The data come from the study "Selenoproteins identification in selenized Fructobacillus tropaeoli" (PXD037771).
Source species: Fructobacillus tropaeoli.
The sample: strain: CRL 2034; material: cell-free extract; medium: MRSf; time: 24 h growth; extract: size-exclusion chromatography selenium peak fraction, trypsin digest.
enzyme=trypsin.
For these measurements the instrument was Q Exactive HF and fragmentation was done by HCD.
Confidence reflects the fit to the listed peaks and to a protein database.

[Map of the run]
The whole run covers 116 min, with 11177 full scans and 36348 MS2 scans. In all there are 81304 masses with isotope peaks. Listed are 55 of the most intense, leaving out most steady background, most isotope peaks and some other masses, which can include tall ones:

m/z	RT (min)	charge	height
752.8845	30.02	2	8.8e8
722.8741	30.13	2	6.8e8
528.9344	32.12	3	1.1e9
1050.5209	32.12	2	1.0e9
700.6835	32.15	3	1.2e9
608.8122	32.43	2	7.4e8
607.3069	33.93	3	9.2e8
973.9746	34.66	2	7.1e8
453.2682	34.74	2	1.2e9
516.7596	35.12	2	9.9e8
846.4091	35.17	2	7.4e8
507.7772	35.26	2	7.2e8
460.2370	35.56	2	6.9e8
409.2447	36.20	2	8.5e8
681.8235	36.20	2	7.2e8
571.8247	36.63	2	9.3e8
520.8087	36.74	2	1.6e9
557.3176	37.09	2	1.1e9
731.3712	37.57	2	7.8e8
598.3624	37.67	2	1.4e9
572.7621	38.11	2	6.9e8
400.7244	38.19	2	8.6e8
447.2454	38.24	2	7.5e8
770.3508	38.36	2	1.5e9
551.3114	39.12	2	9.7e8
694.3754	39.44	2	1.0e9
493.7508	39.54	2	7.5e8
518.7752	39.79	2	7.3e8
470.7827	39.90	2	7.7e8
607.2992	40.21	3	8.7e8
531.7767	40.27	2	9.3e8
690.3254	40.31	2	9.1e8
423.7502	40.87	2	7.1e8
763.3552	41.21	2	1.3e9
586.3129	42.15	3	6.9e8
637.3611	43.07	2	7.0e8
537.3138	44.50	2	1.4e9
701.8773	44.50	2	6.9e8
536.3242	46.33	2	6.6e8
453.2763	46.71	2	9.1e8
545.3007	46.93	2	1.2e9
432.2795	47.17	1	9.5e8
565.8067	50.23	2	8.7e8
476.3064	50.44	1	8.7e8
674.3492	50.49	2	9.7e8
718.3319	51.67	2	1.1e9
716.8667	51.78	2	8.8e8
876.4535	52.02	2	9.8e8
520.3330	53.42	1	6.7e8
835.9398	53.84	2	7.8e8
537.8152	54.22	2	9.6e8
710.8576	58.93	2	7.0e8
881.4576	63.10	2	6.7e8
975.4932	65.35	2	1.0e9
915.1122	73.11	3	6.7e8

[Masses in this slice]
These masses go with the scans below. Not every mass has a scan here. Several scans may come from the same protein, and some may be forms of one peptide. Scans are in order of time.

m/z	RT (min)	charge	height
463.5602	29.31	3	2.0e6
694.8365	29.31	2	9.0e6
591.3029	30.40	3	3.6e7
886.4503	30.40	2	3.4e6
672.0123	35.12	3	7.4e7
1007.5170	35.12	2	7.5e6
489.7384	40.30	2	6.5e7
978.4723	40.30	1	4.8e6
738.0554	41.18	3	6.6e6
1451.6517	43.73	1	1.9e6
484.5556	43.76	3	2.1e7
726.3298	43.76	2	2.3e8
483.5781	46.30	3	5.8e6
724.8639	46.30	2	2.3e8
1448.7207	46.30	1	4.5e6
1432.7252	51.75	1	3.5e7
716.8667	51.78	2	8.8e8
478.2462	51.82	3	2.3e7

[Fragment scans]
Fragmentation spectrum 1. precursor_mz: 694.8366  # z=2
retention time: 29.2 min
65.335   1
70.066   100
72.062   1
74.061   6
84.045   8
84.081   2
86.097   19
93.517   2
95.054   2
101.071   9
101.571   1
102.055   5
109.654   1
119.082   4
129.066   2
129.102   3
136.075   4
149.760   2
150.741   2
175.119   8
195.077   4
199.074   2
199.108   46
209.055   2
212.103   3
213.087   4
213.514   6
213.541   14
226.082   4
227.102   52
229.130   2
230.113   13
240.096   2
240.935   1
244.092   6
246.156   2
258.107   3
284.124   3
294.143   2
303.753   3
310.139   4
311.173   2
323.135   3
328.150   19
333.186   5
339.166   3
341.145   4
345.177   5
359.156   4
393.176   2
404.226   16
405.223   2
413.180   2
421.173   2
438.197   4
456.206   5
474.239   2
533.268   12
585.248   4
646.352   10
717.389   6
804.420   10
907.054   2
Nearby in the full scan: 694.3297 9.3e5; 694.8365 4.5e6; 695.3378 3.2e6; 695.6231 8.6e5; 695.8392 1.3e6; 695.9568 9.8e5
Rank 1: PETQESAIEASAR (prob. 99%)
Ions assigned:
ion	m/z
imm. P	70.066
imm. T	74.061
imm. E-H2O	84.045
imm. L/I	86.097
imm. Q	101.071
imm. E	102.055
y1	175.119
a2	199.108
internal-TQ-H2O	212.103
b2	227.102
y2-NH3	229.130
internal-TQ	230.113
internal-QE-H2O	240.096
y2	246.156
internal-QE	258.107
b3-H2O	310.139
b3	328.150
y3	333.186
internal-ETQ-H2O	341.145
internal-ETQ	359.156
y4	404.226
b4-H2O	438.197
b4	456.206
y5	533.268
b5	585.248
y6	646.352
y7	717.389
y8	804.420

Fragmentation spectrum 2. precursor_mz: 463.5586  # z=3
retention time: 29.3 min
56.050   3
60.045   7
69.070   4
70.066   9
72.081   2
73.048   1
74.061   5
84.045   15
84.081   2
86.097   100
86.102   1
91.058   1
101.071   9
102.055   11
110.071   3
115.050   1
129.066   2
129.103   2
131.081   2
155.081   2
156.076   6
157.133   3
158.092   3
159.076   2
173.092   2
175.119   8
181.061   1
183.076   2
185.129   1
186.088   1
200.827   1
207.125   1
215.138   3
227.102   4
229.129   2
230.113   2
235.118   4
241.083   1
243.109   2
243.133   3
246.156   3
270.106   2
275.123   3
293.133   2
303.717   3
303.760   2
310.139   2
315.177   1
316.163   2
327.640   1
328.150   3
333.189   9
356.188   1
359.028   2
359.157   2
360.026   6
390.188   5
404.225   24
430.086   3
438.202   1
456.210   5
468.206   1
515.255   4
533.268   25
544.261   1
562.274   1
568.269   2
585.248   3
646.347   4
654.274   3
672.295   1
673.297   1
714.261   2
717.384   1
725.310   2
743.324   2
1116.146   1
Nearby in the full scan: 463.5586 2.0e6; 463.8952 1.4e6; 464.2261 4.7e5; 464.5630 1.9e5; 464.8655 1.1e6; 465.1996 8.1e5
Same neutral mass as scan 1, in a different charge state and at about the same time. The peaks in common include that scan's b5, y1, y2, y3, y4, y5, y6 and y7.
Rank 1: PETQESAIEASAR (prob. 99%)
Ions assigned:
ion	m/z
imm. S	60.045
imm. P	70.066
imm. T	74.061
imm. E-H2O	84.045
imm. L/I	86.097
imm. Q	101.071
imm. E	102.055
internal-SA-CO	131.081
internal-AI-CO	157.133
y1-NH3	158.092
internal-SA	159.076
y1	175.119
internal-AI	185.129
internal-IE-CO	215.138
b2	227.102
y2-NH3	229.129
internal-TQ	230.113
internal-IE	243.133
y2	246.156
b3-H2O	310.139
y3-H2O	315.177
y3-NH3	316.163
b3	328.150
y3	333.189
internal-ETQ	359.157
y4	404.225
b4-H2O	438.202
b4	456.210
y5-H2O	515.255
y5	533.268
b5	585.248
y6	646.347
b6-H2O	654.274
b6	672.295
y7	717.384
b7-H2O	725.310
b7	743.324

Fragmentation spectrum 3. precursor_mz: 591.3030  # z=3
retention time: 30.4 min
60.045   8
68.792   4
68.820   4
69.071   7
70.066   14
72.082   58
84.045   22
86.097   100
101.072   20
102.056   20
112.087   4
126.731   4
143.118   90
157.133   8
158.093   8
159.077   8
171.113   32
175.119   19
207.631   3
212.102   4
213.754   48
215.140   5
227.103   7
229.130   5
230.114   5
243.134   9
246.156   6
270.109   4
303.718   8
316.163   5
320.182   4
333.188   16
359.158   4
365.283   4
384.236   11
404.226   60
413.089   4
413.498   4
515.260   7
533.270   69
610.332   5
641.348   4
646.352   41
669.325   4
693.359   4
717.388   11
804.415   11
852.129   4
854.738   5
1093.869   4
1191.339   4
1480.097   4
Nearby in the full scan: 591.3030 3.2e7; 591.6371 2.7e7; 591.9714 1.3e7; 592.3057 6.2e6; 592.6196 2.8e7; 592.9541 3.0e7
Compared with scan 1, this peptide measures about 383.23 Da heavier. Recurring here: scan 1's y1, y2, y3, y4, y5, y6, y7 and y8. Moved by the same mass: scan 1's b2 to 610.332 (b6 here).
Rank 1: AVGRPETQESAIEASAR (prob. 99%)
Ions assigned:
ion	m/z
imm. S	60.045
imm. P	70.066
imm. V	72.082
imm. E-H2O	84.045
imm. L/I	86.097
imm. Q	101.072
imm. E	102.056
imm. R-NH3	112.087
a2	143.118
y1-NH3	158.093
internal-SA	159.077
b2	171.113
y1	175.119
internal-TQ-H2O	212.102
internal-IE-CO	215.140
internal-PE	227.103
y2-NH3	229.130
internal-TQ	230.114
internal-IE	243.134
y2	246.156
y3-NH3	316.163
y3	333.188
internal-ETQ	359.158
b4	384.236
y4	404.226
y5-H2O	515.260
y5	533.270
b6	610.332
y6	646.352
y7	717.388
y8	804.415

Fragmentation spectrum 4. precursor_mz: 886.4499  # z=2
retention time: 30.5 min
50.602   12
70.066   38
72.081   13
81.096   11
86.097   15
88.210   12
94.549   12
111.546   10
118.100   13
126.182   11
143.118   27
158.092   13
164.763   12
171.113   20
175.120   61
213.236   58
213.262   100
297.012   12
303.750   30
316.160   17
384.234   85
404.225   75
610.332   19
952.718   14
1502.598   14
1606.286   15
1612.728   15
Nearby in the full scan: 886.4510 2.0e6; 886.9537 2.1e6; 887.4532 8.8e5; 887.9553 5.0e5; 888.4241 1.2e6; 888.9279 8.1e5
Same neutral mass as scan 3, in a different charge state and at about the same time. Recurring here: that scan's b2, b4, b6, y1 and y4.
Rank 1: AVGRPETQESAIEASAR (prob. 90%)
Ions assigned:
ion	m/z
imm. P	70.066
imm. V	72.081
imm. L/I	86.097
a2	143.118
y1-NH3	158.092
b2	171.113
y1	175.120
y3-NH3	316.160
b4	384.234
y4	404.225
b6	610.332

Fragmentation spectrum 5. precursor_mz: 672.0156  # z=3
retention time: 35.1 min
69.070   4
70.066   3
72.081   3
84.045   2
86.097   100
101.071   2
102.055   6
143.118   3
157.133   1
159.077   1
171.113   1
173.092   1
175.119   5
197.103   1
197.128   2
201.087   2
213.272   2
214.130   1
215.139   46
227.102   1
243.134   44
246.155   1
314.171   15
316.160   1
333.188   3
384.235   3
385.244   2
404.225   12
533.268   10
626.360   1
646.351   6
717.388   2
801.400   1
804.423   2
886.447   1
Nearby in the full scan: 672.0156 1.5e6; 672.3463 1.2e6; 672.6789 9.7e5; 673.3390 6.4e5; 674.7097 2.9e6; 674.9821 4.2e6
Compared with scan 3, this peptide measures about 242.14 Da heavier. Shared peaks include scan 3's y1, y2, y3, y4, y5, y6, y7 and y8. Moved by the same mass: that scan's b4 to 626.360 (b6 here).
Rank 1: IEAVGRPETQESAIEASAR (prob. 90%)
Ions assigned:
ion	m/z
imm. P	70.066
imm. V	72.081
imm. E-H2O	84.045
imm. L/I	86.097
imm. Q	101.071
imm. E	102.055
internal-AV-CO	143.118
internal-SA	159.077
internal-AV	171.113
internal-EA-CO	173.092
y1	175.119
internal-EA	201.087
internal-GR	214.130
a2	215.139
internal-PE	227.102
b2	243.134
y2	246.155
b3	314.171
y3-NH3	316.160
y3	333.188
internal-AVGR	384.235
y4	404.225
y5	533.268
b6	626.360
y6	646.351
y7	717.388
y15^2	801.400
y8	804.423
y17^2	886.447

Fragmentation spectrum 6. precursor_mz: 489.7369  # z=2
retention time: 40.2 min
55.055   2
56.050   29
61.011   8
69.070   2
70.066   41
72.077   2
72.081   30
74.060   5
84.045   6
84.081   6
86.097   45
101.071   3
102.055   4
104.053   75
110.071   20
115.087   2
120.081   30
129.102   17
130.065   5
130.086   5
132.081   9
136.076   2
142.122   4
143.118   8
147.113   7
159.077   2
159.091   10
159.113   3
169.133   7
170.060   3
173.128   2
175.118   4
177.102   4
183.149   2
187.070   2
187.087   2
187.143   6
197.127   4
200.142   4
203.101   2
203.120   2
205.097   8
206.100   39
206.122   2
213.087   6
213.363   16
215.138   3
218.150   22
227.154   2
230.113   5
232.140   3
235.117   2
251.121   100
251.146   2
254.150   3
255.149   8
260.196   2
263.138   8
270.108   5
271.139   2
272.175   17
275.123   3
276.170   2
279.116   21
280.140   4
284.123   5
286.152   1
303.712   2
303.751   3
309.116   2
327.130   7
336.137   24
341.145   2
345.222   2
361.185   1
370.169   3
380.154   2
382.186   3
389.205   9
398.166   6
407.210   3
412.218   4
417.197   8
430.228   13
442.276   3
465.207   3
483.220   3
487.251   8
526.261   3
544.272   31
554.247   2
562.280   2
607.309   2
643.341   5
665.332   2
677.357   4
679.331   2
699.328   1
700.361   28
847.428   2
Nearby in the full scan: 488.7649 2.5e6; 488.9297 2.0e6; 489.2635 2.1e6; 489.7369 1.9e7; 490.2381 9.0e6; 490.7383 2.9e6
Rank 1: MFGVGGPDAK (prob. 90%)
Ions assigned:
ion	m/z
imm. P	70.066
imm. V	72.081
imm. K-NH3	84.081
imm. M	104.053
imm. F	120.081
y1-H2O	129.102
y1-NH3	130.086
y1	147.113
internal-DA-CO	159.077
internal-FG-CO	177.102
internal-DA	187.070
internal-FG	205.097
internal-PD	213.087
y2	218.150
a2	251.121
internal-GPD	270.108
internal-GVGG	271.139
b2	279.116
internal-PDA	284.123
internal-GGPD	327.130
b3	336.137
internal-GPDA	341.145
internal-FGVG	361.185
y4-H2O	412.218
b4-H2O	417.197
y4	430.228
y5	487.251
y6-H2O	526.261
y6	544.272
y7	643.341
y8	700.361
y9	847.428

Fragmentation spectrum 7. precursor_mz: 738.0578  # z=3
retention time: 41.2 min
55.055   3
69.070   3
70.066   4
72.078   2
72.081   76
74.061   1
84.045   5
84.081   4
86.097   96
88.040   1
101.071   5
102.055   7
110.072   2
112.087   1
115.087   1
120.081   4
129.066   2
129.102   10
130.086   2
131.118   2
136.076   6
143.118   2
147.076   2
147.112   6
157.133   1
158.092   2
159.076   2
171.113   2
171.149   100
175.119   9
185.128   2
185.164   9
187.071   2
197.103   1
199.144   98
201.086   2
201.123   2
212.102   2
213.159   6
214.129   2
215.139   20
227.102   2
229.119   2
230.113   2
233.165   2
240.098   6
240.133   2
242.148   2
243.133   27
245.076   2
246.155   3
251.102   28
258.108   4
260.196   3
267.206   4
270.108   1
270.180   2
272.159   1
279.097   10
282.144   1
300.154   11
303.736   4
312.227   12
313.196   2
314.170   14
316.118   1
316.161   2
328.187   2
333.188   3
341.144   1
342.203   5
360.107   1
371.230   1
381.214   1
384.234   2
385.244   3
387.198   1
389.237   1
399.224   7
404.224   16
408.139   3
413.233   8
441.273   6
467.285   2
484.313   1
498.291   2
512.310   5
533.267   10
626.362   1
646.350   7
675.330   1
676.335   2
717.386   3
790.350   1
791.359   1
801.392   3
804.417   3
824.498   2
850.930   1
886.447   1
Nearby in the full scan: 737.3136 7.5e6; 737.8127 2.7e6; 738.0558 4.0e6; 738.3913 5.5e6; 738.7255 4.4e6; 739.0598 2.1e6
Compared with scan 5, this peptide measures about 198.13 Da heavier. Shared peaks include that scan's y3, y4, y5, y6, y7, y8, y15^2 and y17^2. Moved by the same mass: scan 5's b3 to 512.310 (b5 here), b6 to 824.498 (b8 here).
Rank 1: VVIEAVGRPETQESAIEASAR (prob. 99%)
Ions assigned:
ion	m/z
imm. P	70.066
imm. V	72.081
imm. T	74.061
imm. E-H2O	84.045
imm. L/I	86.097
imm. Q	101.071
imm. E	102.055
imm. R-NH3	112.087
internal-AV-CO	143.118
internal-AI-CO	157.133
y1-NH3	158.092
internal-SA	159.076
internal-AV	171.113
a2	171.149
y1	175.119
internal-AI	185.128
internal-VI-CO	185.164
b2	199.144
internal-EA	201.086
internal-TQ-H2O	212.102
internal-VI	213.159
internal-GR	214.129
internal-IE-CO	215.139
internal-PE	227.102
internal-TQ	230.113
internal-QE-H2O	240.098
internal-IE	243.133
y2	246.155
internal-QE	258.108
internal-SAI	272.159
internal-EAV-H2O	282.144
internal-EAV	300.154
b3	312.227
internal-VGR	313.196
internal-IEA	314.170
y3-NH3	316.161
y3	333.188
internal-VIE	342.203
internal-AVGR	384.234
y4-NH3	387.198
y4	404.224
b4	441.273
a5	484.313
b5	512.310
y5	533.267
y6	646.350
y7	717.386
y15^2	801.392
y8	804.417
b8	824.498
y16^2	850.930
y17^2	886.447

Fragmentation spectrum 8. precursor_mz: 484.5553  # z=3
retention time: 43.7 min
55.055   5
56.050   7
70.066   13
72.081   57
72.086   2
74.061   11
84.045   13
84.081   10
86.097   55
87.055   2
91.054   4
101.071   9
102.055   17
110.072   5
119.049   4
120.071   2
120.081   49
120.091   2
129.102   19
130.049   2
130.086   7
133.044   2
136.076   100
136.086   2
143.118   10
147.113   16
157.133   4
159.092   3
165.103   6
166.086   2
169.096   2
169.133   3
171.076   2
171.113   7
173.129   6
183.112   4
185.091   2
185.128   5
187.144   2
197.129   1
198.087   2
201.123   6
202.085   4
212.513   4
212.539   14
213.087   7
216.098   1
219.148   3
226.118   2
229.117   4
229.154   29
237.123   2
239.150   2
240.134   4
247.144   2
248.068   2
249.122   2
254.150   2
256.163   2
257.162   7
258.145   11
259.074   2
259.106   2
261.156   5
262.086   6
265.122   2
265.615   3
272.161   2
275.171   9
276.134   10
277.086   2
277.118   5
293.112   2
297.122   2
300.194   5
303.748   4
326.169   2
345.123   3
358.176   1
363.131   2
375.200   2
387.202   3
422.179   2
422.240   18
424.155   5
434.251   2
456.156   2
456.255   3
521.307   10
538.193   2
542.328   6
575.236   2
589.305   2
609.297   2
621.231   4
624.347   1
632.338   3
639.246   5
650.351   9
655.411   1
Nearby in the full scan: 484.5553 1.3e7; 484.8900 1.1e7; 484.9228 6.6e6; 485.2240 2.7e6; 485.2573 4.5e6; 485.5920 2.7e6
Rank 1: FEM(ox)NTYEVFQK (prob. 99%)
Ions assigned:
ion	m/z
imm. V	72.081
y1^2	74.061
imm. E-H2O	84.045
imm. K-NH3	84.081
imm. N	87.055
imm. Q	101.071
imm. E	102.055
imm. F	120.081
y1-H2O	129.102
y1-NH3	130.086
imm. Y	136.076
y1	147.113
internal-NT-H2O	198.087
internal-EV-CO	201.123
internal-NT	216.098
internal-VF-CO	219.148
internal-EV	229.117
internal-VF	247.144
a2	249.122
y2-H2O	257.162
y2-NH3	258.145
internal-EM(ox)-H2O	259.074
b2-H2O	259.106
y4^2	261.156
internal-M(ox)N	262.086
y2	275.171
internal-FQ	276.134
internal-EM(ox)	277.086
b2	277.118
internal-YE	293.112
internal-M(ox)NT-H2O	345.123
internal-M(ox)NT	363.131
internal-VFQ	375.200
y3	422.240
b3	424.155
y4	521.307
b4	538.193
b5-H2O	621.231
y5-H2O	632.338
b5	639.246
y5	650.351

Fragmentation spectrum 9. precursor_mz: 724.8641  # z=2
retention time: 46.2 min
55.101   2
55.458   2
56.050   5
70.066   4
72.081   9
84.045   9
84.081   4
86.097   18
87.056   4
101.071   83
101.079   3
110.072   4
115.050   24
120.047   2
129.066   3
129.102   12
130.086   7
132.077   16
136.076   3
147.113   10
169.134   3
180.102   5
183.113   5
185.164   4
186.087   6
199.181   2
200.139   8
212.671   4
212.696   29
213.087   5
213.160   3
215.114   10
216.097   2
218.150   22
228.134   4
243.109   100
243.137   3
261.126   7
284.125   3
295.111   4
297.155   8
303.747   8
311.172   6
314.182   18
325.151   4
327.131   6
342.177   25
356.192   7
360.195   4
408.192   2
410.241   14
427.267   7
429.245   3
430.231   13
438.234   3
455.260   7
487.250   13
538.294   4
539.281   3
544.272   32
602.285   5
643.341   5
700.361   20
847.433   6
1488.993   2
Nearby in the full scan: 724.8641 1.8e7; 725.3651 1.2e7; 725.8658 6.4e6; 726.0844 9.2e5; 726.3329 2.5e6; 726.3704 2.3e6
Compared with scan 6, this peptide measures about 470.25 Da heavier. The peaks in common include that scan's y1, y2, y4, y5, y6, y7, y8 and y9.
Rank 1: GGQVLM(ox)FGVGGPDAK (prob. 99%)
Ions assigned:
ion	m/z
imm. P	70.066
imm. V	72.081
imm. Q-NH3	84.045
imm. K-NH3	84.081
imm. L/I	86.097
a2	87.056
imm. Q	101.071
b2	115.050
y1-H2O	129.102
y1-NH3	130.086
y1	147.113
internal-VL-CO	185.164
internal-GQ	186.087
y2-H2O	200.139
internal-PD	213.087
internal-VL	213.160
a3	215.114
y2	218.150
internal-QV	228.134
b3	243.109
internal-LM(ox)	261.126
internal-PDA	284.125
internal-M(ox)F	295.111
internal-VGGP	311.172
a4	314.182
b4-NH3	325.151
internal-GGPD	327.131
b4	342.177
internal-VLM(ox)	360.195
internal-LM(ox)F	408.192
a5	427.267
y4	430.231
b5-NH3	438.234
b5	455.260
y5	487.250
b6-CH4SO	538.294
y6	544.272
y7	643.341
y8	700.361
y9	847.433

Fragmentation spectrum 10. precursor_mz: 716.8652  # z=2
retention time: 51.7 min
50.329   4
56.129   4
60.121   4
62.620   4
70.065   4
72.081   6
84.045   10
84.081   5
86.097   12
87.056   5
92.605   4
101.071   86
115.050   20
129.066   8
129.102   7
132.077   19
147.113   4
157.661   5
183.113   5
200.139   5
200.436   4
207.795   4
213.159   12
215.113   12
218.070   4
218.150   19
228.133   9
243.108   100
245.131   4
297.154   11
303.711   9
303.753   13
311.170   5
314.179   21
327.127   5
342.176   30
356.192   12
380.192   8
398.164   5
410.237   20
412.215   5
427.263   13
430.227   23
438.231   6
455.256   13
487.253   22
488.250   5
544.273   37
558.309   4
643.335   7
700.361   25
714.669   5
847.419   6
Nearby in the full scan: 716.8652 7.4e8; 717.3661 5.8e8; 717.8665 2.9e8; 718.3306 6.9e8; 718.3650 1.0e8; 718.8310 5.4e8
Compared with scan 9, the neutral mass is about 16.00 Da lighter. Shared peaks include that scan's y1, y2, y4, y5, y6, y7, y8 and y9.
Rank 1: GGQVLMFGVGGPDAK (prob. 99%)
Ions assigned:
ion	m/z
imm. P	70.065
imm. V	72.081
imm. Q-NH3	84.045
imm. K-NH3	84.081
imm. L/I	86.097
a2	87.056
imm. Q	101.071
b2	115.050
y1-H2O	129.102
y1	147.113
y2-H2O	200.139
internal-VL	213.159
a3	215.113
y2	218.150
internal-QV	228.133
b3	243.108
internal-LM	245.131
internal-VGGP	311.170
a4	314.179
internal-GGPD	327.127
b4	342.176
y4-H2O	412.215
a5	427.263
y4	430.227
b5-NH3	438.231
b5	455.256
y5	487.253
y6	544.273
y7	643.335
y8	700.361
y9	847.419

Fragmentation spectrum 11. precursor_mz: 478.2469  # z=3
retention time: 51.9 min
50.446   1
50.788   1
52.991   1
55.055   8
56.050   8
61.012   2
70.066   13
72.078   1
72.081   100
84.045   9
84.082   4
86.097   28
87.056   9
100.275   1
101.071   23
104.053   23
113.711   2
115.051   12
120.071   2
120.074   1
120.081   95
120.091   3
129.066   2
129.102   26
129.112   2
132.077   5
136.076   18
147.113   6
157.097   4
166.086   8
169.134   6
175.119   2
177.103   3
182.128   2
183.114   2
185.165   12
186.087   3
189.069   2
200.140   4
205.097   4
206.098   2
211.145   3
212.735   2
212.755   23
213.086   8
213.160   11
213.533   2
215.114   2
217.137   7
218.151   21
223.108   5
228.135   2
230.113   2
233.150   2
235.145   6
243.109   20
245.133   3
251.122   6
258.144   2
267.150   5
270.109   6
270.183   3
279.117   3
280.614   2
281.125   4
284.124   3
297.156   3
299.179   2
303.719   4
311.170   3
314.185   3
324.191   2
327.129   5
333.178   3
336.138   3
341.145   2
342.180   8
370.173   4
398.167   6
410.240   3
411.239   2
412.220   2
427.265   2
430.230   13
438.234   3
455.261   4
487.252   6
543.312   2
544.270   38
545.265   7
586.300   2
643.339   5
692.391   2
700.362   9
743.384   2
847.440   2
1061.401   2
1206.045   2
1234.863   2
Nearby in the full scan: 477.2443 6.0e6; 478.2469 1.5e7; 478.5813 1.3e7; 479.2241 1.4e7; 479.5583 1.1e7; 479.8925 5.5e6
The same neutral mass as scan 10, at another charge and at about the same time. Shared peaks include scan 10's b5, y1, y2, y4, y5, y6, y7 and y8.
Rank 1: GGQVLMFGVGGPDAK (prob. 99%)
Ions assigned:
ion	m/z
imm. P	70.066
imm. V	72.081
imm. Q-NH3	84.045
imm. K-NH3	84.082
imm. L/I	86.097
a2	87.056
imm. Q	101.071
imm. M	104.053
b2	115.051
imm. F	120.081
y1-H2O	129.102
y1	147.113
internal-GV	157.097
internal-FG-CO	177.103
internal-VL-CO	185.165
internal-GQ	186.087
y2-H2O	200.140
internal-FG	205.097
internal-PD	213.086
internal-VL	213.160
a3	215.114
internal-LM-CO	217.137
y2	218.151
internal-QV	228.135
b3	243.109
internal-LM	245.133
internal-MF-CO	251.122
internal-GPD	270.109
internal-MF	279.117
internal-PDA	284.124
internal-VGGP	311.170
a4	314.185
internal-GGPD	327.129
y3	333.178
internal-MFG	336.138
internal-GPDA	341.145
b4	342.180
y4-H2O	412.220
a5	427.265
y4	430.230
b5-NH3	438.234
b5	455.261
y5	487.252
y6	544.270
b6	586.300
y7	643.339
y8	700.362
y9	847.440

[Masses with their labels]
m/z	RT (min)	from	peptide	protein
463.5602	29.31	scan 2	PETQESAIEASAR	Threonine dehydrogenase or Mannitol dehydrogenase (Mdh) (A0A3F3GZ18)
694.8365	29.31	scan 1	PETQESAIEASAR	Threonine dehydrogenase or Mannitol dehydrogenase (Mdh) (A0A3F3GZ18)
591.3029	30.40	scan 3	AVGRPETQESAIEASAR	Threonine dehydrogenase or Mannitol dehydrogenase (Mdh) (A0A3F3GZ18)
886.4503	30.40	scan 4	AVGRPETQESAIEASAR	Threonine dehydrogenase or Mannitol dehydrogenase (Mdh) (A0A3F3GZ18)
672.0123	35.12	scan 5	IEAVGRPETQESAIEASAR	Threonine dehydrogenase or Mannitol dehydrogenase (Mdh) (A0A3F3GZ18)
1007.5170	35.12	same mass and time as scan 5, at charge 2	IEAVGRPETQESAIEASAR	Threonine dehydrogenase or Mannitol dehydrogenase (Mdh) (A0A3F3GZ18)
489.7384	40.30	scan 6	MFGVGGPDAK	Threonine dehydrogenase or Mannitol dehydrogenase (Mdh) (A0A3F3GZ18)
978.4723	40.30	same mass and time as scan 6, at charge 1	MFGVGGPDAK	Threonine dehydrogenase or Mannitol dehydrogenase (Mdh) (A0A3F3GZ18)
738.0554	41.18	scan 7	VVIEAVGRPETQESAIEASAR	Threonine dehydrogenase or Mannitol dehydrogenase (Mdh) (A0A3F3GZ18)
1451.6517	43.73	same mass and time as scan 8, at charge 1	FEM(ox)NTYEVFQK	Threonine dehydrogenase or Mannitol dehydrogenase (Mdh) (A0A3F3GZ18)
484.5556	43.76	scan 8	FEM(ox)NTYEVFQK	Threonine dehydrogenase or Mannitol dehydrogenase (Mdh) (A0A3F3GZ18)
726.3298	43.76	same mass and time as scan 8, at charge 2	FEM(ox)NTYEVFQK	Threonine dehydrogenase or Mannitol dehydrogenase (Mdh) (A0A3F3GZ18)
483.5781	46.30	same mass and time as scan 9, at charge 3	GGQVLM(ox)FGVGGPDAK	Threonine dehydrogenase or Mannitol dehydrogenase (Mdh) (A0A3F3GZ18)
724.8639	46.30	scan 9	GGQVLM(ox)FGVGGPDAK	Threonine dehydrogenase or Mannitol dehydrogenase (Mdh) (A0A3F3GZ18)
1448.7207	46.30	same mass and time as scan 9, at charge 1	GGQVLM(ox)FGVGGPDAK	Threonine dehydrogenase or Mannitol dehydrogenase (Mdh) (A0A3F3GZ18)
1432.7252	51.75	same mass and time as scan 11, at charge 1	GGQVLMFGVGGPDAK	Threonine dehydrogenase or Mannitol dehydrogenase (Mdh) (A0A3F3GZ18)
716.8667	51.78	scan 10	GGQVLMFGVGGPDAK	Threonine dehydrogenase or Mannitol dehydrogenase (Mdh) (A0A3F3GZ18)
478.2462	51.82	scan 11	GGQVLMFGVGGPDAK	Threonine dehydrogenase or Mannitol dehydrogenase (Mdh) (A0A3F3GZ18)

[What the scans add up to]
- Scans 1, 2, 3, 4, 5, 6, 7, 8, 9, 10 and 11: 7 peptides of Threonine dehydrogenase or Mannitol dehydrogenase (Mdh) (FTRO_0013510, A0A3F3GZ18). These scans cover residues 228-274 of its 338 residues.